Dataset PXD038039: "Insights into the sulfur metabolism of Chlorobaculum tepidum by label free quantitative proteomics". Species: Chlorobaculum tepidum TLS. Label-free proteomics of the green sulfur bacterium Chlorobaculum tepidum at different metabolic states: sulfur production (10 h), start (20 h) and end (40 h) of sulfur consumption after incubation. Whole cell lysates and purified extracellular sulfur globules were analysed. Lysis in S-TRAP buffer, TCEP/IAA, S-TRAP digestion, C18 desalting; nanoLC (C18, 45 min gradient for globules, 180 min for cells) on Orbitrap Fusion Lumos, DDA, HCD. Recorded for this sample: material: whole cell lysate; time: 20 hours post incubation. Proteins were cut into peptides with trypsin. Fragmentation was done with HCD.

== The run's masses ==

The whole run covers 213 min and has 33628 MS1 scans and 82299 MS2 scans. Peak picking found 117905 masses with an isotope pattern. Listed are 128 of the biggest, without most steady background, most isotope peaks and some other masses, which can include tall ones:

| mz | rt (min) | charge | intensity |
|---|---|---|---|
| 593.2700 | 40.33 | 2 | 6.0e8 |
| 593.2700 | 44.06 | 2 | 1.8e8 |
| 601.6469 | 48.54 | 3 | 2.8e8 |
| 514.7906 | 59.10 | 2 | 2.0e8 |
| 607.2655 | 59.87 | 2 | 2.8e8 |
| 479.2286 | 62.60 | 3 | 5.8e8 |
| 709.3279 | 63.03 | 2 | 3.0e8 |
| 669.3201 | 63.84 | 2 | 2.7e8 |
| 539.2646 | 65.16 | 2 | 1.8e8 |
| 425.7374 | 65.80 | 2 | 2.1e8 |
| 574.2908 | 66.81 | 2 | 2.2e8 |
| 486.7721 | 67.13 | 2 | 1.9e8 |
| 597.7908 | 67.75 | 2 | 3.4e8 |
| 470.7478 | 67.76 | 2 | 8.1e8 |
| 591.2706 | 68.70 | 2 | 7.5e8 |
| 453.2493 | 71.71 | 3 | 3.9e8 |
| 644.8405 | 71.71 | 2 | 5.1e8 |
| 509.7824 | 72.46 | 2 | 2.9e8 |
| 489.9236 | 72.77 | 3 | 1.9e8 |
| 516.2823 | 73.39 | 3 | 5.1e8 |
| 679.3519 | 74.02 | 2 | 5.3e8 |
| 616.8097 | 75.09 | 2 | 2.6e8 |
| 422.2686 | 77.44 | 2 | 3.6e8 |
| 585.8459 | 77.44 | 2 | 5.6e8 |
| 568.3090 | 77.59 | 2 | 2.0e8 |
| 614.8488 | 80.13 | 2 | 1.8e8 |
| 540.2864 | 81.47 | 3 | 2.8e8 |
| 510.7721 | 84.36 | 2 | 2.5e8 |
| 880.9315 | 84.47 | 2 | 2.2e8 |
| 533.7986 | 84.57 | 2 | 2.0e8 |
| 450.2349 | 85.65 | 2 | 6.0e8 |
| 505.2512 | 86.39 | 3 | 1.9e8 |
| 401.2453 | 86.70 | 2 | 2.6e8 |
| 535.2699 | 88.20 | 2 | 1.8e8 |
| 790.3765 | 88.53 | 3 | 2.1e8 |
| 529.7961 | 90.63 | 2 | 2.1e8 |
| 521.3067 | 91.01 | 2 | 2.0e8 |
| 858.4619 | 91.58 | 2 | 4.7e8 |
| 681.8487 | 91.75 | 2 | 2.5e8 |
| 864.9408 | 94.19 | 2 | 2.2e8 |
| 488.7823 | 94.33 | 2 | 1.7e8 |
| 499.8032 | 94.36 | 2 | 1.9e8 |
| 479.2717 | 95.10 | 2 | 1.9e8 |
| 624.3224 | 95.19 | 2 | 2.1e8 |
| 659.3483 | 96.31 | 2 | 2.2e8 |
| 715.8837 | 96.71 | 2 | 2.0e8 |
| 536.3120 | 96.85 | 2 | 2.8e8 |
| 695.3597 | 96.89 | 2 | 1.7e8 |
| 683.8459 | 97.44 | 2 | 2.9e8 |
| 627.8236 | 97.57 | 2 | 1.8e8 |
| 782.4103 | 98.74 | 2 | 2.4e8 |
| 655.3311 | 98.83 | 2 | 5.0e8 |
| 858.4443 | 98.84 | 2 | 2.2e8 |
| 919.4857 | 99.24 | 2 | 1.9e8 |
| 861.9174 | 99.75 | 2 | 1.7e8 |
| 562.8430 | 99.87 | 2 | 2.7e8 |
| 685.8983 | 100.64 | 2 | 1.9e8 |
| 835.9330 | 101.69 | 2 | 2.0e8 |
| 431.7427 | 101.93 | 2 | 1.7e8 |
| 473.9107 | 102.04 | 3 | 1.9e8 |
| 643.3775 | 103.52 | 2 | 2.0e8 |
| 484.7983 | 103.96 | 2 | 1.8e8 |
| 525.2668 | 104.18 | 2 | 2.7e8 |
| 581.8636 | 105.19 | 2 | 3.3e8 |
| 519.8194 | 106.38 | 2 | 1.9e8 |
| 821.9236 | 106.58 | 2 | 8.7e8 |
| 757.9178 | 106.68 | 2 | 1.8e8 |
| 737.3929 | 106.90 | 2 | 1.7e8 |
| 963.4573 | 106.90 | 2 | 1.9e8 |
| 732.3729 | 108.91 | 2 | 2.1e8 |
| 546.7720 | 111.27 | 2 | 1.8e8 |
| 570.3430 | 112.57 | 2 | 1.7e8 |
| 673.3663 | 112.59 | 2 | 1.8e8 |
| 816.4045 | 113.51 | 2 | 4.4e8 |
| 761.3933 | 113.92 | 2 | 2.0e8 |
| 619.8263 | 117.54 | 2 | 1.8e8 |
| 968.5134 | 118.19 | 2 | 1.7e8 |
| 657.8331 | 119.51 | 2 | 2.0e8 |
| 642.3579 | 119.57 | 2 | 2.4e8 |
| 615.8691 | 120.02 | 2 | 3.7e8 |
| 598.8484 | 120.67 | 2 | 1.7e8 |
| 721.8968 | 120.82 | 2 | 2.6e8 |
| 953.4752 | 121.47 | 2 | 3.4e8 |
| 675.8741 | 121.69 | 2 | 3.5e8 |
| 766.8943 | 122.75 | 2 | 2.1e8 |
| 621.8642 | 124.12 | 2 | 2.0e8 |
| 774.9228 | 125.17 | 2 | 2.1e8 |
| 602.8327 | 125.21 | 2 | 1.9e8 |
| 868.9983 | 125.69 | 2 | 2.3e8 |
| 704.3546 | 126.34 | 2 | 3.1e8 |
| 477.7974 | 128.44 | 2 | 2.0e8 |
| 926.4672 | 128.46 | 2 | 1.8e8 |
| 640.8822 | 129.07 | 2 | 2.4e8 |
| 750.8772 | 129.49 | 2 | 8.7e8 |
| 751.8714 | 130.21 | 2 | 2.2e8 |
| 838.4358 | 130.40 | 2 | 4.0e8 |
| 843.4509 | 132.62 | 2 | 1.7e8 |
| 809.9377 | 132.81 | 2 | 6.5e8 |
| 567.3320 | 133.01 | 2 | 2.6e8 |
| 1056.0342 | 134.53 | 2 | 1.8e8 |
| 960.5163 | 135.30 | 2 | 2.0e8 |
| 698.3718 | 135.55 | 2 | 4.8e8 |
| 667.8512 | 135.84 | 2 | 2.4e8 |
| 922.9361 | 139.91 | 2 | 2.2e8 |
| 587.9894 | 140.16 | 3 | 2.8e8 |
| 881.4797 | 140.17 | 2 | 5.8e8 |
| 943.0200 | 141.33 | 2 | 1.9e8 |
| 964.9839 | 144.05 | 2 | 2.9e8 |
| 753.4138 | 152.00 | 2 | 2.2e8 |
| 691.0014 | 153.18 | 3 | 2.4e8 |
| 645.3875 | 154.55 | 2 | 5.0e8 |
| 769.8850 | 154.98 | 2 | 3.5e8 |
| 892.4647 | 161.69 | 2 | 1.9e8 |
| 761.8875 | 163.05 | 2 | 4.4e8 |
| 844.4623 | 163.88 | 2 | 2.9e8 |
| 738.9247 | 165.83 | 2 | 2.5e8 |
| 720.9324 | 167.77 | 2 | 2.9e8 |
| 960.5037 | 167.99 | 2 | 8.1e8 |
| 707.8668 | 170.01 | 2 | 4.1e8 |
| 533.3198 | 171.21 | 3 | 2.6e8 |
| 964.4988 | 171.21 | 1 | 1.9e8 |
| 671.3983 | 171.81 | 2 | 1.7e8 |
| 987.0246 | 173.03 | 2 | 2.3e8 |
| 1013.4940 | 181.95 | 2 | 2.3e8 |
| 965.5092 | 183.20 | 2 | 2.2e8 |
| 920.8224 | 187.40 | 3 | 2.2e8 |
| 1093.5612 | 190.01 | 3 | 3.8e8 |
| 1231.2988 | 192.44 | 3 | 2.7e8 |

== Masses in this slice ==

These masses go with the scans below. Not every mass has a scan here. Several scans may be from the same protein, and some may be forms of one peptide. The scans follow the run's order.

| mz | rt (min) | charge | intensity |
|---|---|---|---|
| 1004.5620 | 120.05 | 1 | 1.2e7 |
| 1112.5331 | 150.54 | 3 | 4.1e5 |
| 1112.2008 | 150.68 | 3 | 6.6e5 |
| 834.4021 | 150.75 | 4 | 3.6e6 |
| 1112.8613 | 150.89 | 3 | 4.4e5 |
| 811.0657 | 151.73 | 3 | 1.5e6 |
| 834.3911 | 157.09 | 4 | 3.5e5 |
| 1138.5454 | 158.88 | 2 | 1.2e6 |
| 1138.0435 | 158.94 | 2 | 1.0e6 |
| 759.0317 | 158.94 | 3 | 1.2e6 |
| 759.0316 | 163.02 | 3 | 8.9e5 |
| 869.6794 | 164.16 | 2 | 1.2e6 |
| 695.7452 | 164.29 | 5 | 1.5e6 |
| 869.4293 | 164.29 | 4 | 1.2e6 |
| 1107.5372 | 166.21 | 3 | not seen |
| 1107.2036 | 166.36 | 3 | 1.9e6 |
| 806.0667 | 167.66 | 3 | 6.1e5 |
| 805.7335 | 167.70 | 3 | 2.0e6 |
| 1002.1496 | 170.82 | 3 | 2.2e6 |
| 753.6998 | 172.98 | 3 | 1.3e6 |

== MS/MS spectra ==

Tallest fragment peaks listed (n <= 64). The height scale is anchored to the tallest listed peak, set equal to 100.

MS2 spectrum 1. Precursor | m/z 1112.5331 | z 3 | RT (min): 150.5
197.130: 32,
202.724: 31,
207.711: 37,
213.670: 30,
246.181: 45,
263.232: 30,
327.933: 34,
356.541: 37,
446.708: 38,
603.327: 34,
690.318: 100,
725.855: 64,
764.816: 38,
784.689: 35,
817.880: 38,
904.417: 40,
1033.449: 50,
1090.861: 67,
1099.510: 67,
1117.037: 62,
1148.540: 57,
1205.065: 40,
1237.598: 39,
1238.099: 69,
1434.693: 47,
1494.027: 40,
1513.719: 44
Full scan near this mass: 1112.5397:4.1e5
ID: ASRPYDVDRDGFVM[+15.9949]GEGAGSLVIETYESAVK with an M+1 precursor (tentative)
Fragment assignments:
197.130: 32 = unknown,
202.724: 31 = unknown,
207.711: 37 = unknown,
213.670: 30 = unknown,
246.181: 45 = y2,
263.232: 30 = unknown,
327.933: 34 = unknown,
356.541: 37 = unknown,
446.708: 38 = unknown,
603.327: 34 = unknown,
690.318: 100 = b6,
725.855: 64 = unknown,
764.816: 38 = unknown,
784.689: 35 = unknown,
817.880: 38 = unknown,
904.417: 40 = b8,
1033.449: 50 = b20-18^2,
1090.861: 67 = precursor-64^3,
1099.510: 67 = unknown,
1117.037: 62 = unknown,
1148.540: 57 = b22^2,
1205.065: 40 = b23^2,
1237.598: 39 = unknown,
1238.099: 69 = unknown,
1434.693: 47 = unknown,
1494.027: 40 = unknown,
1513.719: 44 = unknown

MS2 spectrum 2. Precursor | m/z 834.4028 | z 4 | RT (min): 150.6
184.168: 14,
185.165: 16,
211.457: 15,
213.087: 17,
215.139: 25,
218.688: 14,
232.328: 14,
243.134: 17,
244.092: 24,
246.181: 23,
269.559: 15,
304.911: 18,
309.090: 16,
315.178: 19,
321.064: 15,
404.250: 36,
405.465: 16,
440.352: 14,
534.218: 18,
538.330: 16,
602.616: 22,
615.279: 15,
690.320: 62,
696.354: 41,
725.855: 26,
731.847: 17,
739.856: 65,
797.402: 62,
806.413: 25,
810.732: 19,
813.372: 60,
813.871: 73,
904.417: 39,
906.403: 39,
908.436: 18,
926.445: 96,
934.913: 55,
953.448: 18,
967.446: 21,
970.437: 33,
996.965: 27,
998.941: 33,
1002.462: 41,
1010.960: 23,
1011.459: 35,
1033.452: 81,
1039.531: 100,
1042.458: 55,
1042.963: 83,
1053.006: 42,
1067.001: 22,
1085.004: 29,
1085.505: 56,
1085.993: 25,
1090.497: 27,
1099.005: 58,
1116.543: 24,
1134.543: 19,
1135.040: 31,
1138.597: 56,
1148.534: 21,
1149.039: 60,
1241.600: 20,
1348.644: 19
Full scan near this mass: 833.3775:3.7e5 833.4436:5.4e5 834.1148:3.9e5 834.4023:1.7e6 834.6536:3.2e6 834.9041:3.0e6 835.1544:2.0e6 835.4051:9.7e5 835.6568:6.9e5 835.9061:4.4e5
ID: ASRPYDVDRDGFVM[+15.9949]GEGAGSLVIETYESAVK (firm)
Fragment assignments:
184.168: 14 = unknown,
185.165: 16 = unknown,
211.457: 15 = unknown,
213.087: 17 = unknown,
215.139: 25 = IE-28 internal,
218.688: 14 = unknown,
232.328: 14 = unknown,
243.134: 17 = IE internal,
244.092: 24 = GEG internal,
246.181: 23 = y2,
269.559: 15 = unknown,
304.911: 18 = unknown,
309.090: 16 = unknown,
315.178: 19 = b3,
321.064: 15 = unknown,
404.250: 36 = y4,
405.465: 16 = unknown,
440.352: 14 = unknown,
534.218: 18 = unknown,
538.330: 16 = unknown,
602.616: 22 = unknown,
615.279: 15 = unknown,
690.320: 62 = b6,
696.354: 41 = y6,
725.855: 26 = unknown,
731.847: 17 = unknown,
739.856: 65 = b13^2,
797.402: 62 = y7,
806.413: 25 = unknown,
810.732: 19 = unknown,
813.372: 60 = b14^2,
813.871: 73 = b14^2 iso1,
904.417: 39 = b8,
906.403: 39 = b16^2,
908.436: 18 = y8-18,
926.445: 96 = y8,
934.913: 55 = b17^2,
953.448: 18 = unknown,
967.446: 21 = unknown,
970.437: 33 = b18^2,
996.965: 27 = unknown,
998.941: 33 = b19^2,
1002.462: 41 = unknown,
1010.960: 23 = unknown,
1011.459: 35 = unknown,
1033.452: 81 = b20-18^2,
1039.531: 100 = y9,
1042.458: 55 = b20^2,
1042.963: 83 = b20^2 iso1,
1053.006: 42 = unknown,
1067.001: 22 = unknown,
1085.004: 29 = unknown,
1085.505: 56 = unknown,
1085.993: 25 = unknown,
1090.497: 27 = b21-17^2,
1099.005: 58 = b21^2,
1116.543: 24 = unknown,
1134.543: 19 = unknown,
1135.040: 31 = unknown,
1138.597: 56 = y10,
1148.534: 21 = b22^2,
1149.039: 60 = unknown,
1241.600: 20 = unknown,
1348.644: 19 = unknown

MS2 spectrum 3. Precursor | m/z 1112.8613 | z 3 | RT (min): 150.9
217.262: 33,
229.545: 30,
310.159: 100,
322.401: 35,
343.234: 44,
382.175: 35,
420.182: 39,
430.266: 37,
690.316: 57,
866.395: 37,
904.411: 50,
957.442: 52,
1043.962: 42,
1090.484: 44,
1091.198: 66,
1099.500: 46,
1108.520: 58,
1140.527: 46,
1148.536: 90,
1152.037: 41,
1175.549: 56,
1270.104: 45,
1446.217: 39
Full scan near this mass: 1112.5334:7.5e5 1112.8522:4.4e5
ID: ASRPYDVDRDGFVM[+15.9949]GEGAGSLVIETYESAVK with an M+2 precursor (speculative)
Fragment assignments:
217.262: 33 = unknown,
229.545: 30 = unknown,
310.159: 100 = unknown,
322.401: 35 = unknown,
343.234: 44 = unknown,
382.175: 35 = unknown,
420.182: 39 = unknown,
430.266: 37 = unknown,
690.316: 57 = b6,
866.395: 37 = unknown,
904.411: 50 = b8,
957.442: 52 = unknown,
1043.962: 42 = unknown,
1090.484: 44 = b21-17^2,
1091.198: 66 = unknown,
1099.500: 46 = unknown,
1108.520: 58 = unknown,
1140.527: 46 = unknown,
1148.536: 90 = b22^2,
1152.037: 41 = unknown,
1175.549: 56 = b10,
1270.104: 45 = unknown,
1446.217: 39 = unknown

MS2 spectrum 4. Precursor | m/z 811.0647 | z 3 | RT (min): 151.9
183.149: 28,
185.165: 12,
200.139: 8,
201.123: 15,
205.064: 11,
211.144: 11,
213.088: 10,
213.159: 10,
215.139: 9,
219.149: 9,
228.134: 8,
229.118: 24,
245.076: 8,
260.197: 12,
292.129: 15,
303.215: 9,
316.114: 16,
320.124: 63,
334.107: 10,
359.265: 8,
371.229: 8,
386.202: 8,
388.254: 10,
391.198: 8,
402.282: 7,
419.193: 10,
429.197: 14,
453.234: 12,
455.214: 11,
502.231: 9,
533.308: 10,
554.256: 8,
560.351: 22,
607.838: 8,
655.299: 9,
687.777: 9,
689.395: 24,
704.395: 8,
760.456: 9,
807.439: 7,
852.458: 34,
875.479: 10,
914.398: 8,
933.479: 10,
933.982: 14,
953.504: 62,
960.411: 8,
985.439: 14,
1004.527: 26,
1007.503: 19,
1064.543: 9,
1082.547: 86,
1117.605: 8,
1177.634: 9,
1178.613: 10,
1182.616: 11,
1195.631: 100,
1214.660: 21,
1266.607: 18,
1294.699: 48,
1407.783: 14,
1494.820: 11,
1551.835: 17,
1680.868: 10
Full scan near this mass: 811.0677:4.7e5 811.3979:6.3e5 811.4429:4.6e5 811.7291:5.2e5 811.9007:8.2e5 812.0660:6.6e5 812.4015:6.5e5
ID: DGFVM[+15.9949]GEGAGSLVIETYESAVKR (firm)
Fragment assignments:
183.149: 28 = unknown,
185.165: 12 = LV-28 internal,
200.139: 8 = unknown,
201.123: 15 = SL internal,
205.064: 11 = M[+15.9949]G internal,
211.144: 11 = unknown,
213.088: 10 = unknown,
213.159: 10 = LV internal,
215.139: 9 = unknown,
219.149: 9 = unknown,
228.134: 8 = unknown,
229.118: 24 = unknown,
245.076: 8 = unknown,
260.197: 12 = unknown,
292.129: 15 = a3,
303.215: 9 = y2,
316.114: 16 = unknown,
320.124: 63 = b3,
334.107: 10 = M[+15.9949]GE internal,
359.265: 8 = unknown,
371.229: 8 = unknown,
386.202: 8 = unknown,
388.254: 10 = unknown,
391.198: 8 = a4,
402.282: 7 = y3,
419.193: 10 = b4,
429.197: 14 = unknown,
453.234: 12 = unknown,
455.214: 11 = unknown,
502.231: 9 = b5-64,
533.308: 10 = unknown,
554.256: 8 = unknown,
560.351: 22 = y5,
607.838: 8 = unknown,
655.299: 9 = unknown,
687.777: 9 = unknown,
689.395: 24 = y6,
704.395: 8 = y12^2,
760.456: 9 = unknown,
807.439: 7 = unknown,
852.458: 34 = y7,
875.479: 10 = unknown,
914.398: 8 = unknown,
933.479: 10 = y18^2,
933.982: 14 = y18^2 iso1,
953.504: 62 = y8,
960.411: 8 = b11-64,
985.439: 14 = unknown,
1004.527: 26 = unknown,
1007.503: 19 = unknown,
1064.543: 9 = y9-18,
1082.547: 86 = y9,
1117.605: 8 = unknown,
1177.634: 9 = unknown,
1178.613: 10 = y10-17,
1182.616: 11 = unknown,
1195.631: 100 = y10,
1214.660: 21 = unknown,
1266.607: 18 = unknown,
1294.699: 48 = y11,
1407.783: 14 = y12,
1494.820: 11 = y13,
1551.835: 17 = y14,
1680.868: 10 = unknown

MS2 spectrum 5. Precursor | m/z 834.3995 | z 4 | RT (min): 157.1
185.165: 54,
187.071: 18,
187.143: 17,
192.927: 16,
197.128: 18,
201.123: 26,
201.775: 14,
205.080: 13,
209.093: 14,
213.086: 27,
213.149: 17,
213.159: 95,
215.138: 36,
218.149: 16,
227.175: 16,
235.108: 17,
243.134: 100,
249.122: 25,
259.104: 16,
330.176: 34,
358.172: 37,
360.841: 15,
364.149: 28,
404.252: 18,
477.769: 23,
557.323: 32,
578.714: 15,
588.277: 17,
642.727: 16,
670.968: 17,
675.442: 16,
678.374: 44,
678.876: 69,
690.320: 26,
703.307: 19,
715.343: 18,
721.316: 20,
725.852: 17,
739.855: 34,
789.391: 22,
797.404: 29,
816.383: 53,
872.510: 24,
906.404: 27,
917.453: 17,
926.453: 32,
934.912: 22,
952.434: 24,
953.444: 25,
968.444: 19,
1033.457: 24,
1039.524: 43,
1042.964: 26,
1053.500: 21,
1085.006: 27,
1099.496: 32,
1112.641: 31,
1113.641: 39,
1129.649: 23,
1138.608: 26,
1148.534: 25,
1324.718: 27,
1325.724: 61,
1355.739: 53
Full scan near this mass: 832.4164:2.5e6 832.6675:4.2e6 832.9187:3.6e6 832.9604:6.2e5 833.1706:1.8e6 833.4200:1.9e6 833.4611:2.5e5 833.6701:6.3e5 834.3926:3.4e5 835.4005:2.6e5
Same precursor as scan 2, but 7 min later. Recurring here: that scan's b16^2, b17^2, b22^2, y4, y7, y8, y9 and y10.
ID: ASRPYDVDRDGFVM[+15.9949]GEGAGSLVIETYESAVK (good)
Fragment assignments:
185.165: 54 = unknown,
187.071: 18 = unknown,
187.143: 17 = unknown,
192.927: 16 = unknown,
197.128: 18 = unknown,
201.123: 26 = unknown,
201.775: 14 = unknown,
205.080: 13 = unknown,
209.093: 14 = unknown,
213.086: 27 = unknown,
213.149: 17 = unknown,
213.159: 95 = unknown,
215.138: 36 = unknown,
218.149: 16 = unknown,
227.175: 16 = unknown,
235.108: 17 = unknown,
243.134: 100 = unknown,
249.122: 25 = unknown,
259.104: 16 = unknown,
330.176: 34 = unknown,
358.172: 37 = unknown,
360.841: 15 = unknown,
364.149: 28 = unknown,
404.252: 18 = y4,
477.769: 23 = unknown,
557.323: 32 = unknown,
578.714: 15 = unknown,
588.277: 17 = b10^2,
642.727: 16 = unknown,
670.968: 17 = unknown,
675.442: 16 = unknown,
678.374: 44 = unknown,
678.876: 69 = unknown,
690.320: 26 = b6,
703.307: 19 = unknown,
715.343: 18 = unknown,
721.316: 20 = unknown,
725.852: 17 = unknown,
739.855: 34 = b13^2,
789.391: 22 = b7,
797.404: 29 = y7,
816.383: 53 = unknown,
872.510: 24 = unknown,
906.404: 27 = b16^2,
917.453: 17 = unknown,
926.453: 32 = y8,
934.912: 22 = b17^2,
952.434: 24 = unknown,
953.444: 25 = unknown,
968.444: 19 = unknown,
1033.457: 24 = b20-18^2,
1039.524: 43 = y9,
1042.964: 26 = unknown,
1053.500: 21 = unknown,
1085.006: 27 = unknown,
1099.496: 32 = unknown,
1112.641: 31 = unknown,
1113.641: 39 = unknown,
1129.649: 23 = unknown,
1138.608: 26 = y10,
1148.534: 25 = b22^2,
1324.718: 27 = unknown,
1325.724: 61 = unknown,
1355.739: 53 = unknown

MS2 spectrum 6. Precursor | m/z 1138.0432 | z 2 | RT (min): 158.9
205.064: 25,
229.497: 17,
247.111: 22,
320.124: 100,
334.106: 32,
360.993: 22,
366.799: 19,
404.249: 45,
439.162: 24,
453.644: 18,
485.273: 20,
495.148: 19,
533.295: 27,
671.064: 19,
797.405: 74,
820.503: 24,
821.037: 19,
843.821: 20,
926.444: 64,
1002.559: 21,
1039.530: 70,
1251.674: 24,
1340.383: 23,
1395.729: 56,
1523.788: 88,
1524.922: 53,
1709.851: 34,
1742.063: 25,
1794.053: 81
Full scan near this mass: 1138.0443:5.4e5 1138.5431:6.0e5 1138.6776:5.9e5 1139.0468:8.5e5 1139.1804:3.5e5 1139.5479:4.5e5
Compared with scan 4, the neutral mass is about 156.10 Da lighter. The peaks in common include that scan's b3. Moved by the same mass: scan 4's y5 to 404.249 (y4 here), y6 to 533.295 (y5 here), y8 to 797.405 (y7 here), y9 to 926.444 (y8 here), y10 to 1039.530 (y9 here).
ID: DGFVM[+15.9949]GEGAGSLVIETYESAVK (good)
Fragment assignments:
205.064: 25 = M[+15.9949]G internal,
229.497: 17 = unknown,
247.111: 22 = VM[+15.9949] internal,
320.124: 100 = b3,
334.106: 32 = M[+15.9949]GE internal,
360.993: 22 = unknown,
366.799: 19 = unknown,
404.249: 45 = y4,
439.162: 24 = unknown,
453.644: 18 = unknown,
485.273: 20 = unknown,
495.148: 19 = unknown,
533.295: 27 = y5,
671.064: 19 = unknown,
797.405: 74 = y7,
820.503: 24 = unknown,
821.037: 19 = unknown,
843.821: 20 = unknown,
926.444: 64 = y8,
1002.559: 21 = unknown,
1039.530: 70 = y9,
1251.674: 24 = y11,
1340.383: 23 = unknown,
1395.729: 56 = y13,
1523.788: 88 = y15,
1524.922: 53 = unknown,
1709.851: 34 = y17,
1742.063: 25 = unknown,
1794.053: 81 = unknown

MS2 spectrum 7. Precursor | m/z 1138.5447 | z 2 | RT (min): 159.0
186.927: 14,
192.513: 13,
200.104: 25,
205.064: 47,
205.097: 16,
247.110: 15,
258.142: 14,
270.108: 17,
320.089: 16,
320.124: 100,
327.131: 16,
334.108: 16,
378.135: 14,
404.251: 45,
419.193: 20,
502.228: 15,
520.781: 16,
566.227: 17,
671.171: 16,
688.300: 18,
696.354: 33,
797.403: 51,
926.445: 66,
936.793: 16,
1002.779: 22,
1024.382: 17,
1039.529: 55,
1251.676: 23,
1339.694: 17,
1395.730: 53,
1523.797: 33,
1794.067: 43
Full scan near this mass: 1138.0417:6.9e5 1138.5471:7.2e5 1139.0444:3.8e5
ID: DGFVM[+15.9949]GEGAGSLVIETYESAVK with an M+1 precursor (firm)
Fragment assignments:
186.927: 14 = unknown,
192.513: 13 = unknown,
200.104: 25 = unknown,
205.064: 47 = M[+15.9949]G internal,
205.097: 16 = GF internal,
247.110: 15 = VM[+15.9949] internal,
258.142: 14 = GSL internal,
270.108: 17 = unknown,
320.089: 16 = unknown,
320.124: 100 = b3,
327.131: 16 = unknown,
334.108: 16 = M[+15.9949]GE internal,
378.135: 14 = unknown,
404.251: 45 = y4,
419.193: 20 = b4,
502.228: 15 = b5-64,
520.781: 16 = unknown,
566.227: 17 = b5,
671.171: 16 = unknown,
688.300: 18 = unknown,
696.354: 33 = y6,
797.403: 51 = y7,
926.445: 66 = y8,
936.793: 16 = unknown,
1002.779: 22 = unknown,
1024.382: 17 = unknown,
1039.529: 55 = y9,
1251.676: 23 = y11,
1339.694: 17 = unknown,
1395.730: 53 = y13,
1523.797: 33 = y15,
1794.067: 43 = unknown

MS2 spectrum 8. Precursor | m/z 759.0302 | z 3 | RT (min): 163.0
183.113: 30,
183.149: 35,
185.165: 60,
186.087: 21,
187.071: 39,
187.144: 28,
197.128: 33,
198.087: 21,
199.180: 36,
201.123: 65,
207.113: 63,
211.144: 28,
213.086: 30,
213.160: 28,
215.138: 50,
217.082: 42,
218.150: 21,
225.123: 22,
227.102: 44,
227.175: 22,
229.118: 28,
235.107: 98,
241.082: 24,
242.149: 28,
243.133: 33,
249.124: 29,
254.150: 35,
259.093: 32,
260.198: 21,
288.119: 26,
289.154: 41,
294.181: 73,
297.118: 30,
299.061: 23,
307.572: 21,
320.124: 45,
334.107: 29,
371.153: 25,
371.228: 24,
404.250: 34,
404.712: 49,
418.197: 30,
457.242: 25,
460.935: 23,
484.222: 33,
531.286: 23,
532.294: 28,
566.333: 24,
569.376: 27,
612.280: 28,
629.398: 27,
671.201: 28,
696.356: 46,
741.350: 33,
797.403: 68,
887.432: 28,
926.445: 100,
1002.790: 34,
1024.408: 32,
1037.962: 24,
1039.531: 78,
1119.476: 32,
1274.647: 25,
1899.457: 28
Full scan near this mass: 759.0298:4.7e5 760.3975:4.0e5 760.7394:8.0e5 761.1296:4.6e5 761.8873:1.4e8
The same neutral mass as scan 6, in a different charge state, but 4 min later. The peaks in common include that scan's b3, y4, y7, y8 and y9.
ID: DGFVM[+15.9949]GEGAGSLVIETYESAVK (good)
Fragment assignments:
183.113: 30 = unknown,
183.149: 35 = unknown,
185.165: 60 = unknown,
186.087: 21 = unknown,
187.071: 39 = unknown,
187.144: 28 = unknown,
197.128: 33 = unknown,
198.087: 21 = unknown,
199.180: 36 = unknown,
201.123: 65 = unknown,
207.113: 63 = unknown,
211.144: 28 = unknown,
213.086: 30 = unknown,
213.160: 28 = unknown,
215.138: 50 = unknown,
217.082: 42 = unknown,
218.150: 21 = unknown,
225.123: 22 = unknown,
227.102: 44 = unknown,
227.175: 22 = unknown,
229.118: 28 = unknown,
235.107: 98 = unknown,
241.082: 24 = unknown,
242.149: 28 = unknown,
243.133: 33 = unknown,
249.124: 29 = unknown,
254.150: 35 = unknown,
259.093: 32 = unknown,
260.198: 21 = unknown,
288.119: 26 = unknown,
289.154: 41 = unknown,
294.181: 73 = unknown,
297.118: 30 = unknown,
299.061: 23 = unknown,
307.572: 21 = unknown,
320.124: 45 = b3,
334.107: 29 = unknown,
371.153: 25 = unknown,
371.228: 24 = unknown,
404.250: 34 = y4,
404.712: 49 = unknown,
418.197: 30 = unknown,
457.242: 25 = unknown,
460.935: 23 = unknown,
484.222: 33 = unknown,
531.286: 23 = unknown,
532.294: 28 = unknown,
566.333: 24 = unknown,
569.376: 27 = unknown,
612.280: 28 = unknown,
629.398: 27 = unknown,
671.201: 28 = unknown,
696.356: 46 = y6,
741.350: 33 = unknown,
797.403: 68 = y7,
887.432: 28 = unknown,
926.445: 100 = y8,
1002.790: 34 = unknown,
1024.408: 32 = b11,
1037.962: 24 = unknown,
1039.531: 78 = y9,
1119.476: 32 = b12-18,
1274.647: 25 = unknown,
1899.457: 28 = unknown

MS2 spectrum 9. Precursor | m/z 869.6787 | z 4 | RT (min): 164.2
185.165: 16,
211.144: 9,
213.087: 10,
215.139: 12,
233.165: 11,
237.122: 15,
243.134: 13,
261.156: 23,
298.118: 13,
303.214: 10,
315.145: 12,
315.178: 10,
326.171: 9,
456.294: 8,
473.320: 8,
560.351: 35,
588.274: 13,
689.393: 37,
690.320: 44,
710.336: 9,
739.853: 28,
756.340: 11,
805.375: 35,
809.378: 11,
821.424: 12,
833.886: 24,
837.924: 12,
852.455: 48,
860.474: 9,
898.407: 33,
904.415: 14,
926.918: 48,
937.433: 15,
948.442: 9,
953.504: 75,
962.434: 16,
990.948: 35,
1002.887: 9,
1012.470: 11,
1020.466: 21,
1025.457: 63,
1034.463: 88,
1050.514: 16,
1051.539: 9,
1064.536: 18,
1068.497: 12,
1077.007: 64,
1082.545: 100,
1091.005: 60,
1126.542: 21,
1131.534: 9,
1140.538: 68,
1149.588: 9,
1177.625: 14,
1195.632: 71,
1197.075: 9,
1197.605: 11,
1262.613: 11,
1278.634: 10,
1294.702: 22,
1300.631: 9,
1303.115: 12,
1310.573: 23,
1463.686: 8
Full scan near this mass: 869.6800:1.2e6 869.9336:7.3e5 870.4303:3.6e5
ID: ASRPYDVDRDGFVMGEGAGSLVIETYESAVKR with an M+1 precursor (firm)
Fragment assignments:
185.165: 16 = unknown,
211.144: 9 = unknown,
213.087: 10 = unknown,
215.139: 12 = IE-28 internal,
233.165: 11 = unknown,
237.122: 15 = unknown,
243.134: 13 = IE internal,
261.156: 23 = unknown,
298.118: 13 = unknown,
303.214: 10 = y2,
315.145: 12 = unknown,
315.178: 10 = b3,
326.171: 9 = unknown,
456.294: 8 = y4-17,
473.320: 8 = y4,
560.351: 35 = y5,
588.274: 13 = b10^2,
689.393: 37 = y6,
690.320: 44 = b6,
710.336: 9 = unknown,
739.853: 28 = b13^2,
756.340: 11 = unknown,
805.375: 35 = b14^2,
809.378: 11 = unknown,
821.424: 12 = unknown,
833.886: 24 = b15^2,
837.924: 12 = unknown,
852.455: 48 = y7,
860.474: 9 = unknown,
898.407: 33 = b16^2,
904.415: 14 = b8,
926.918: 48 = b17^2,
937.433: 15 = unknown,
948.442: 9 = unknown,
953.504: 75 = y8,
962.434: 16 = b18^2,
990.948: 35 = b19^2,
1002.887: 9 = unknown,
1012.470: 11 = unknown,
1020.466: 21 = unknown,
1025.457: 63 = b20-18^2,
1034.463: 88 = b20^2,
1050.514: 16 = unknown,
1051.539: 9 = unknown,
1064.536: 18 = y9-18,
1068.497: 12 = unknown,
1077.007: 64 = unknown,
1082.545: 100 = y9,
1091.005: 60 = b21^2,
1126.542: 21 = unknown,
1131.534: 9 = b22-18^2,
1140.538: 68 = b22^2,
1149.588: 9 = unknown,
1177.625: 14 = y10-18,
1195.632: 71 = y10,
1197.075: 9 = b23^2,
1197.605: 11 = unknown,
1262.613: 11 = unknown,
1278.634: 10 = unknown,
1294.702: 22 = y11,
1300.631: 9 = unknown,
1303.115: 12 = b25-18^2,
1310.573: 23 = unknown,
1463.686: 8 = unknown

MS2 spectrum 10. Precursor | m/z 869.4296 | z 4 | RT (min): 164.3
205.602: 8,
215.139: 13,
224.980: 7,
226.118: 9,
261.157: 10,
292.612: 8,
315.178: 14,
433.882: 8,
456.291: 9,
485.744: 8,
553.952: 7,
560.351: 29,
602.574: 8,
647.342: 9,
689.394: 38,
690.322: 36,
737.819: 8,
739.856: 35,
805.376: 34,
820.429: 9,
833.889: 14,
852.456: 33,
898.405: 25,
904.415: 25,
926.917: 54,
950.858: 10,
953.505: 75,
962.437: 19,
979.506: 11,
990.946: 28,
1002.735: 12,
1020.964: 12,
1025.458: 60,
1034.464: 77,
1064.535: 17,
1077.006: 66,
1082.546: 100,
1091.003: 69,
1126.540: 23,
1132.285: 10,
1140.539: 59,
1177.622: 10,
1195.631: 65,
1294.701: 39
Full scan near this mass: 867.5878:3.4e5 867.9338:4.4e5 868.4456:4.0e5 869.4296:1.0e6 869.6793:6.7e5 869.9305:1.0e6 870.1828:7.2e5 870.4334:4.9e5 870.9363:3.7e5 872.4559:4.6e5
Compared with scan 2, this peptide measures about 140.11 Da heavier. Recurring here: scan 2's b3, b6, b8 and b13^2.
ID: ASRPYDVDRDGFVMGEGAGSLVIETYESAVKR (firm)
Fragment assignments:
205.602: 8 = unknown,
215.139: 13 = unknown,
224.980: 7 = unknown,
226.118: 9 = unknown,
261.157: 10 = unknown,
292.612: 8 = unknown,
315.178: 14 = b3,
433.882: 8 = unknown,
456.291: 9 = y4-17,
485.744: 8 = unknown,
553.952: 7 = unknown,
560.351: 29 = y5,
602.574: 8 = unknown,
647.342: 9 = unknown,
689.394: 38 = y6,
690.322: 36 = b6,
737.819: 8 = unknown,
739.856: 35 = b13^2,
805.376: 34 = b14^2,
820.429: 9 = unknown,
833.889: 14 = b15^2,
852.456: 33 = y7,
898.405: 25 = b16^2,
904.415: 25 = b8,
926.917: 54 = b17^2,
950.858: 10 = unknown,
953.505: 75 = y8,
962.437: 19 = b18^2,
979.506: 11 = unknown,
990.946: 28 = b19^2,
1002.735: 12 = unknown,
1020.964: 12 = unknown,
1025.458: 60 = b20-18^2,
1034.464: 77 = b20^2,
1064.535: 17 = y9-18,
1077.006: 66 = unknown,
1082.546: 100 = y9,
1091.003: 69 = b21^2,
1126.540: 23 = unknown,
1132.285: 10 = unknown,
1140.539: 59 = b22^2,
1177.622: 10 = y10-18,
1195.631: 65 = y10,
1294.701: 39 = y11

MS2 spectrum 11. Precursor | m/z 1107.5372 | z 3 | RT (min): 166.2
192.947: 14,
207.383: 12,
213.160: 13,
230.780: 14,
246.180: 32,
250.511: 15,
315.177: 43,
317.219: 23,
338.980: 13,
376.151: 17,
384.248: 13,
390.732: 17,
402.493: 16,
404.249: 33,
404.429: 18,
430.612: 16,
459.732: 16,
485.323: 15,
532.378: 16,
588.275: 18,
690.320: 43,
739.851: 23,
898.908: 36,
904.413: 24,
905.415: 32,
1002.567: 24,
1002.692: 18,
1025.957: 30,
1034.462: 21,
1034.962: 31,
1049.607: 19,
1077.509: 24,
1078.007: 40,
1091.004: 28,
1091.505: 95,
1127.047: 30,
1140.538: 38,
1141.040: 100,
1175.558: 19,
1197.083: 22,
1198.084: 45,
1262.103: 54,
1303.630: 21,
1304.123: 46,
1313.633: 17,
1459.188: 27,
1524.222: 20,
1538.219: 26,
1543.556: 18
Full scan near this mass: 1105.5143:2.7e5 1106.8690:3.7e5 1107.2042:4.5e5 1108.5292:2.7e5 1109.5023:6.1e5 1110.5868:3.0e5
ID: ASRPYDVDRDGFVMGEGAGSLVIETYESAVK with an M+2 precursor (good)
Fragment assignments:
192.947: 14 = unknown,
207.383: 12 = unknown,
213.160: 13 = unknown,
230.780: 14 = unknown,
246.180: 32 = y2,
250.511: 15 = unknown,
315.177: 43 = b3,
317.219: 23 = y3,
338.980: 13 = unknown,
376.151: 17 = PYD internal,
384.248: 13 = unknown,
390.732: 17 = unknown,
402.493: 16 = unknown,
404.249: 33 = y4,
404.429: 18 = unknown,
430.612: 16 = unknown,
459.732: 16 = unknown,
485.323: 15 = unknown,
532.378: 16 = unknown,
588.275: 18 = b10^2,
690.320: 43 = b6,
739.851: 23 = b13^2,
898.908: 36 = unknown,
904.413: 24 = b8,
905.415: 32 = b8 iso1,
1002.567: 24 = unknown,
1002.692: 18 = unknown,
1025.957: 30 = b20-17^2,
1034.462: 21 = b20^2,
1034.962: 31 = b20^2 iso1,
1049.607: 19 = unknown,
1077.509: 24 = unknown,
1078.007: 40 = unknown,
1091.004: 28 = b21^2,
1091.505: 95 = b21^2 iso1,
1127.047: 30 = unknown,
1140.538: 38 = b22^2,
1141.040: 100 = b22^2 iso1,
1175.558: 19 = unknown,
1197.083: 22 = b23^2,
1198.084: 45 = unknown,
1262.103: 54 = unknown,
1303.630: 21 = unknown,
1304.123: 46 = unknown,
1313.633: 17 = unknown,
1459.188: 27 = unknown,
1524.222: 20 = unknown,
1538.219: 26 = unknown,
1543.556: 18 = unknown

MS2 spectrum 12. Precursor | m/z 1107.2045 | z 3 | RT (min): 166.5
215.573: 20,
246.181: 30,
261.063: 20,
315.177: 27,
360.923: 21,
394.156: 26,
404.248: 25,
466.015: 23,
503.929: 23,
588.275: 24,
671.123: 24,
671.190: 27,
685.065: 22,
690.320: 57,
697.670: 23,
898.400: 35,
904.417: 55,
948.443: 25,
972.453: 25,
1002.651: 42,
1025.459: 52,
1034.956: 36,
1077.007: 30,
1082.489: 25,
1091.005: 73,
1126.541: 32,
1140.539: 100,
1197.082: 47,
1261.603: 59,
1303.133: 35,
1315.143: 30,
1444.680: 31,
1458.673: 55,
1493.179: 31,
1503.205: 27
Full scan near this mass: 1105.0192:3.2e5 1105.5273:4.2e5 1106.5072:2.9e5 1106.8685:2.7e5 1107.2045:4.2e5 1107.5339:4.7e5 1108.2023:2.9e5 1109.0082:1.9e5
ID: ASRPYDVDRDGFVMGEGAGSLVIETYESAVK with an M+1 precursor (good)
Fragment assignments:
215.573: 20 = unknown,
246.181: 30 = y2,
261.063: 20 = unknown,
315.177: 27 = b3,
360.923: 21 = unknown,
394.156: 26 = unknown,
404.248: 25 = y4,
466.015: 23 = unknown,
503.929: 23 = unknown,
588.275: 24 = b10^2,
671.123: 24 = unknown,
671.190: 27 = unknown,
685.065: 22 = unknown,
690.320: 57 = b6,
697.670: 23 = unknown,
898.400: 35 = b16^2,
904.417: 55 = b8,
948.443: 25 = unknown,
972.453: 25 = unknown,
1002.651: 42 = unknown,
1025.459: 52 = b20-18^2,
1034.956: 36 = unknown,
1077.007: 30 = unknown,
1082.489: 25 = b21-17^2,
1091.005: 73 = b21^2,
1126.541: 32 = unknown,
1140.539: 100 = b22^2,
1197.082: 47 = b23^2,
1261.603: 59 = b24^2,
1303.133: 35 = unknown,
1315.143: 30 = y25^2,
1444.680: 31 = unknown,
1458.673: 55 = unknown,
1493.179: 31 = b28-17^2,
1503.205: 27 = unknown

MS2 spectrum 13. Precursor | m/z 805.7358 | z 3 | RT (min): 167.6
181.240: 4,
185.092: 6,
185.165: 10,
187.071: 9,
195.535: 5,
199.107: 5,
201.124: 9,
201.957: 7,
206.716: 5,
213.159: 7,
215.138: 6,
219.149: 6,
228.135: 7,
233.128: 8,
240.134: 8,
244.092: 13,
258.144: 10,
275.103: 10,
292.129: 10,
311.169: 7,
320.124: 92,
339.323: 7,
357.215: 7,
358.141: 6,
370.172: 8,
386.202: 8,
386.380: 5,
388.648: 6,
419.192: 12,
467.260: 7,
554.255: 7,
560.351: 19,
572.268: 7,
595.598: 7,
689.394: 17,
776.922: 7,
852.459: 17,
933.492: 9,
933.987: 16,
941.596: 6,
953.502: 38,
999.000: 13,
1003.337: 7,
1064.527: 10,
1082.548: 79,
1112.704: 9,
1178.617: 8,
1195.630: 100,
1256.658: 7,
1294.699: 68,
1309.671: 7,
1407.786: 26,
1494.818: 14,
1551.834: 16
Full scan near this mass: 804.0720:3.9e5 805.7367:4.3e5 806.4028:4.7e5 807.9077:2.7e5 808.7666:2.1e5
Compared with scan 4, this peptide measures about 15.99 Da lighter. Recurring here: that scan's y8, y9, y10, y11, y12, y13, y14 and y18^2.
ID: DGFVMGEGAGSLVIETYESAVKR (firm)
Fragment assignments:
181.240: 4 = unknown,
185.092: 6 = unknown,
185.165: 10 = LV-28 internal,
187.071: 9 = GE internal,
195.535: 5 = unknown,
199.107: 5 = unknown,
201.124: 9 = SL internal,
201.957: 7 = unknown,
206.716: 5 = unknown,
213.159: 7 = LV internal,
215.138: 6 = unknown,
219.149: 6 = unknown,
228.135: 7 = unknown,
233.128: 8 = unknown,
240.134: 8 = GSL-18 internal,
244.092: 13 = GEG internal,
258.144: 10 = GSL internal,
275.103: 10 = unknown,
292.129: 10 = a3,
311.169: 7 = unknown,
320.124: 92 = b3,
339.323: 7 = unknown,
357.215: 7 = GSLV internal,
358.141: 6 = unknown,
370.172: 8 = unknown,
386.202: 8 = unknown,
386.380: 5 = unknown,
388.648: 6 = unknown,
419.192: 12 = b4,
467.260: 7 = unknown,
554.255: 7 = unknown,
560.351: 19 = y5,
572.268: 7 = unknown,
595.598: 7 = unknown,
689.394: 17 = y6,
776.922: 7 = unknown,
852.459: 17 = y7,
933.492: 9 = y18^2,
933.987: 16 = y18^2 iso1,
941.596: 6 = unknown,
953.502: 38 = y8,
999.000: 13 = y19^2,
1003.337: 7 = unknown,
1064.527: 10 = y9-18,
1082.548: 79 = y9,
1112.704: 9 = unknown,
1178.617: 8 = unknown,
1195.630: 100 = y10,
1256.658: 7 = unknown,
1294.699: 68 = y11,
1309.671: 7 = unknown,
1407.786: 26 = y12,
1494.818: 14 = y13,
1551.834: 16 = y14

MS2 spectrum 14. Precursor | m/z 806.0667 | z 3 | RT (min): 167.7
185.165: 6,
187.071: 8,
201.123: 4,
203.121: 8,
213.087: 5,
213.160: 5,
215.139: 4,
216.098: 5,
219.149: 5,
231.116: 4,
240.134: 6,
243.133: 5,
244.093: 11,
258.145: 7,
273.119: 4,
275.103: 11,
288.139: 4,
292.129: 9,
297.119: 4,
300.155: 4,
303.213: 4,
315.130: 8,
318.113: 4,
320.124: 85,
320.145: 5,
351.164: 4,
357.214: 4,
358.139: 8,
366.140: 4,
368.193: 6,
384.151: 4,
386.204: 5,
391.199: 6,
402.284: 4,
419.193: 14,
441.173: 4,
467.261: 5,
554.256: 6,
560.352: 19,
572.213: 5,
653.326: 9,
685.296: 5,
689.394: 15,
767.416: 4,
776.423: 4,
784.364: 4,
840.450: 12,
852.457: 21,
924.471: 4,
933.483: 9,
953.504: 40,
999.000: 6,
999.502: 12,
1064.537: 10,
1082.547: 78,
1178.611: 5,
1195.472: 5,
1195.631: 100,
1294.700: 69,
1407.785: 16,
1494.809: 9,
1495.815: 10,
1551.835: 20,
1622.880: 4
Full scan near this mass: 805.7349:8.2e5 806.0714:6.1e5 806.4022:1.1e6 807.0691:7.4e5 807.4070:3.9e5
ID: DGFVMGEGAGSLVIETYESAVKR with an M+1 precursor (firm)
Fragment assignments:
185.165: 6 = LV-28 internal,
187.071: 8 = GE internal,
201.123: 4 = SL internal,
203.121: 8 = VM-28 internal,
213.087: 5 = unknown,
213.160: 5 = LV internal,
215.139: 4 = IE-28 internal,
216.098: 5 = AGS internal,
219.149: 5 = unknown,
231.116: 4 = VM internal,
240.134: 6 = GSL-18 internal,
243.133: 5 = IE internal,
244.093: 11 = GEG internal,
258.145: 7 = GSL internal,
273.119: 4 = GAGS internal,
275.103: 11 = unknown,
288.139: 4 = VMG internal,
292.129: 9 = a3,
297.119: 4 = unknown,
300.155: 4 = unknown,
303.213: 4 = y2,
315.130: 8 = GEGA internal,
318.113: 4 = MGE internal,
320.124: 85 = b3,
320.145: 5 = unknown,
351.164: 4 = unknown,
357.214: 4 = GSLV internal,
358.139: 8 = unknown,
366.140: 4 = unknown,
368.193: 6 = unknown,
384.151: 4 = unknown,
386.204: 5 = unknown,
391.199: 6 = a4,
402.284: 4 = y3,
419.193: 14 = b4,
441.173: 4 = unknown,
467.261: 5 = unknown,
554.256: 6 = unknown,
560.352: 19 = y5,
572.213: 5 = unknown,
653.326: 9 = unknown,
685.296: 5 = unknown,
689.394: 15 = y6,
767.416: 4 = y14-18^2,
776.423: 4 = y14^2,
784.364: 4 = unknown,
840.450: 12 = y16^2,
852.457: 21 = y7,
924.471: 4 = y18-18^2,
933.483: 9 = y18^2,
953.504: 40 = y8,
999.000: 6 = y19^2,
999.502: 12 = y19^2 iso1,
1064.537: 10 = y9-18,
1082.547: 78 = y9,
1178.611: 5 = y10-17,
1195.472: 5 = unknown,
1195.631: 100 = y10,
1294.700: 69 = y11,
1407.785: 16 = y12,
1494.809: 9 = y13,
1495.815: 10 = y13 iso1,
1551.835: 20 = y14,
1622.880: 4 = y15

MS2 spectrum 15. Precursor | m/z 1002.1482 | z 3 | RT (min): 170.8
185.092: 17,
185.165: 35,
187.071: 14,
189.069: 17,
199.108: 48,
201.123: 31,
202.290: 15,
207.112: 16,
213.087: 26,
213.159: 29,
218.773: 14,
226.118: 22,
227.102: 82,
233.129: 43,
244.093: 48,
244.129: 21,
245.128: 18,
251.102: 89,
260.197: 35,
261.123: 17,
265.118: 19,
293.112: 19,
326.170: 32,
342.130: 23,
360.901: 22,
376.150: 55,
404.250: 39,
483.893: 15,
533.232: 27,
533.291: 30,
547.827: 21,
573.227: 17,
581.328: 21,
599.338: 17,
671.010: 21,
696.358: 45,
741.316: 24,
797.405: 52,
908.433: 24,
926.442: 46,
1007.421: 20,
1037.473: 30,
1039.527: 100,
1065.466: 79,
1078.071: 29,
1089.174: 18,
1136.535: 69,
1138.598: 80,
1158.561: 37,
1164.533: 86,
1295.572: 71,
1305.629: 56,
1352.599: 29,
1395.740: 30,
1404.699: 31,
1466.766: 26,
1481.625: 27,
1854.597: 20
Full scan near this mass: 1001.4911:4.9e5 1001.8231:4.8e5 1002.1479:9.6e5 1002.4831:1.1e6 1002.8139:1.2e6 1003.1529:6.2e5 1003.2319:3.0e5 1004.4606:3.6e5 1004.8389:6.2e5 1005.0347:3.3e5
Against scan 5, the neutral mass is about 330.15 Da lighter. Recurring here: scan 5's y4, y7, y8, y9 and y10. Shifted by that mass, divided by the ion's charge: scan 5's b16^2 to 741.316 (b13^2 here).
ID: PYDVDRDGFVMGEGAGSLVIETYESAVK (firm)
Fragment assignments:
185.092: 17 = unknown,
185.165: 35 = LV-28 internal,
187.071: 14 = GE internal,
189.069: 17 = MG internal,
199.108: 48 = unknown,
201.123: 31 = SL internal,
202.290: 15 = unknown,
207.112: 16 = unknown,
213.087: 26 = unknown,
213.159: 29 = LV internal,
218.773: 14 = unknown,
226.118: 22 = unknown,
227.102: 82 = unknown,
233.129: 43 = a2,
244.093: 48 = GEG internal,
244.129: 21 = unknown,
245.128: 18 = unknown,
251.102: 89 = unknown,
260.197: 35 = unknown,
261.123: 17 = b2,
265.118: 19 = TY internal,
293.112: 19 = YE internal,
326.170: 32 = unknown,
342.130: 23 = unknown,
360.901: 22 = unknown,
376.150: 55 = b3,
404.250: 39 = y4,
483.893: 15 = unknown,
533.232: 27 = b9^2,
533.291: 30 = y5,
547.827: 21 = unknown,
573.227: 17 = unknown,
581.328: 21 = unknown,
599.338: 17 = unknown,
671.010: 21 = unknown,
696.358: 45 = y6,
741.316: 24 = b13^2,
797.405: 52 = y7,
908.433: 24 = y8-18,
926.442: 46 = y8,
1007.421: 20 = unknown,
1037.473: 30 = a9,
1039.527: 100 = y9,
1065.466: 79 = b9,
1078.071: 29 = unknown,
1089.174: 18 = unknown,
1136.535: 69 = a10,
1138.598: 80 = y10,
1158.561: 37 = unknown,
1164.533: 86 = b10,
1295.572: 71 = b11,
1305.629: 56 = unknown,
1352.599: 29 = b12,
1395.740: 30 = y13,
1404.699: 31 = unknown,
1466.766: 26 = y14,
1481.625: 27 = b13,
1854.597: 20 = unknown

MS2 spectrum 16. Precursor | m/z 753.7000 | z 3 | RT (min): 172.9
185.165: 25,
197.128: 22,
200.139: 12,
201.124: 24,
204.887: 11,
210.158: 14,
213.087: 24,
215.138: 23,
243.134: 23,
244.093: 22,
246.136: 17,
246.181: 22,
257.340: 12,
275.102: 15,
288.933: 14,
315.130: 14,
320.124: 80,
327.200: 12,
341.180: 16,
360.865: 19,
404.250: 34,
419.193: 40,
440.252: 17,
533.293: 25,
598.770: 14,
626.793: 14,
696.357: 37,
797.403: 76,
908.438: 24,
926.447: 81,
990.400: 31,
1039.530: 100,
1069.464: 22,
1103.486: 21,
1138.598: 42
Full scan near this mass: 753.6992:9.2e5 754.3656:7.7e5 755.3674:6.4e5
Compared with scan 8, this peptide measures about 15.99 Da lighter. The peaks in common include that scan's b3, y4, y6, y7, y8 and y9.
ID: DGFVMGEGAGSLVIETYESAVK (good)
Fragment assignments:
185.165: 25 = unknown,
197.128: 22 = unknown,
200.139: 12 = unknown,
201.124: 24 = SL internal,
204.887: 11 = unknown,
210.158: 14 = unknown,
213.087: 24 = unknown,
215.138: 23 = IE-28 internal,
243.134: 23 = IE internal,
244.093: 22 = GEG internal,
246.136: 17 = unknown,
246.181: 22 = y2,
257.340: 12 = unknown,
275.102: 15 = unknown,
288.933: 14 = unknown,
315.130: 14 = GEGA internal,
320.124: 80 = b3,
327.200: 12 = unknown,
341.180: 16 = unknown,
360.865: 19 = unknown,
404.250: 34 = y4,
419.193: 40 = b4,
440.252: 17 = unknown,
533.293: 25 = y5,
598.770: 14 = unknown,
626.793: 14 = unknown,
696.357: 37 = y6,
797.403: 76 = y7,
908.438: 24 = y8-18,
926.447: 81 = y8,
990.400: 31 = b11-18,
1039.530: 100 = y9,
1069.464: 22 = unknown,
1103.486: 21 = b12-18,
1138.598: 42 = y10

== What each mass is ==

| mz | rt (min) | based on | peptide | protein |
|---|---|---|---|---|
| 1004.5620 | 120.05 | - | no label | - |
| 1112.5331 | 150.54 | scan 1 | ASRPYDVDRDGFVM[+15.9949]GEGAGSLVIETYESAVK with an M+1 precursor (uncertain) | fabF, if the peptide is right |
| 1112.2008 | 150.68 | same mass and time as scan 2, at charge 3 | ASRPYDVDRDGFVM[+15.9949]GEGAGSLVIETYESAVK | fabF |
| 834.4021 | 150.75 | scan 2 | ASRPYDVDRDGFVM[+15.9949]GEGAGSLVIETYESAVK | fabF |
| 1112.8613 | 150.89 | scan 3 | ASRPYDVDRDGFVM[+15.9949]GEGAGSLVIETYESAVK with an M+2 precursor (only a guess) | fabF, if the peptide is right |
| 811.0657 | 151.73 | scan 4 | DGFVM[+15.9949]GEGAGSLVIETYESAVKR | fabF |
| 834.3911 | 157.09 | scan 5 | ASRPYDVDRDGFVM[+15.9949]GEGAGSLVIETYESAVK | fabF |
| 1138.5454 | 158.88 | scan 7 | DGFVM[+15.9949]GEGAGSLVIETYESAVK with an M+1 precursor | fabF |
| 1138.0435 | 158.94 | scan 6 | DGFVM[+15.9949]GEGAGSLVIETYESAVK | fabF |
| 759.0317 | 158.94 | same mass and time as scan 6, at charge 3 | DGFVM[+15.9949]GEGAGSLVIETYESAVK | fabF |
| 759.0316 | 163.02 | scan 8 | DGFVM[+15.9949]GEGAGSLVIETYESAVK | fabF |
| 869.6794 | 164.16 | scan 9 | ASRPYDVDRDGFVMGEGAGSLVIETYESAVKR with an M+1 precursor | fabF |
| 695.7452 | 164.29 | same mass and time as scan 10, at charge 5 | ASRPYDVDRDGFVMGEGAGSLVIETYESAVKR | fabF |
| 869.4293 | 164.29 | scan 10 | ASRPYDVDRDGFVMGEGAGSLVIETYESAVKR | fabF |
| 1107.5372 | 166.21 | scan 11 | ASRPYDVDRDGFVMGEGAGSLVIETYESAVK with an M+2 precursor | fabF |
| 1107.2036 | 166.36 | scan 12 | ASRPYDVDRDGFVMGEGAGSLVIETYESAVK with an M+1 precursor | fabF |
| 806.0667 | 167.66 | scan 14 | DGFVMGEGAGSLVIETYESAVKR with an M+1 precursor | fabF |
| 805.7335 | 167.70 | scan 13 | DGFVMGEGAGSLVIETYESAVKR | fabF |
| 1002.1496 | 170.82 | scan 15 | PYDVDRDGFVMGEGAGSLVIETYESAVK | fabF |
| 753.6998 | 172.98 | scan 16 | DGFVMGEGAGSLVIETYESAVK | fabF |

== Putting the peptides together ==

- Scans 2, 4, 5, 6, 7, 8, 9, 10, 11, 12, 13, 14, 15 and 16: 5 peptides of 3-oxoacyl-[acyl-carrier-protein] synthase 2 (fabF, Q8KAN8). These scans cover residues 217-248 of its 413 residues. Scans 1 and 3 may belong here too.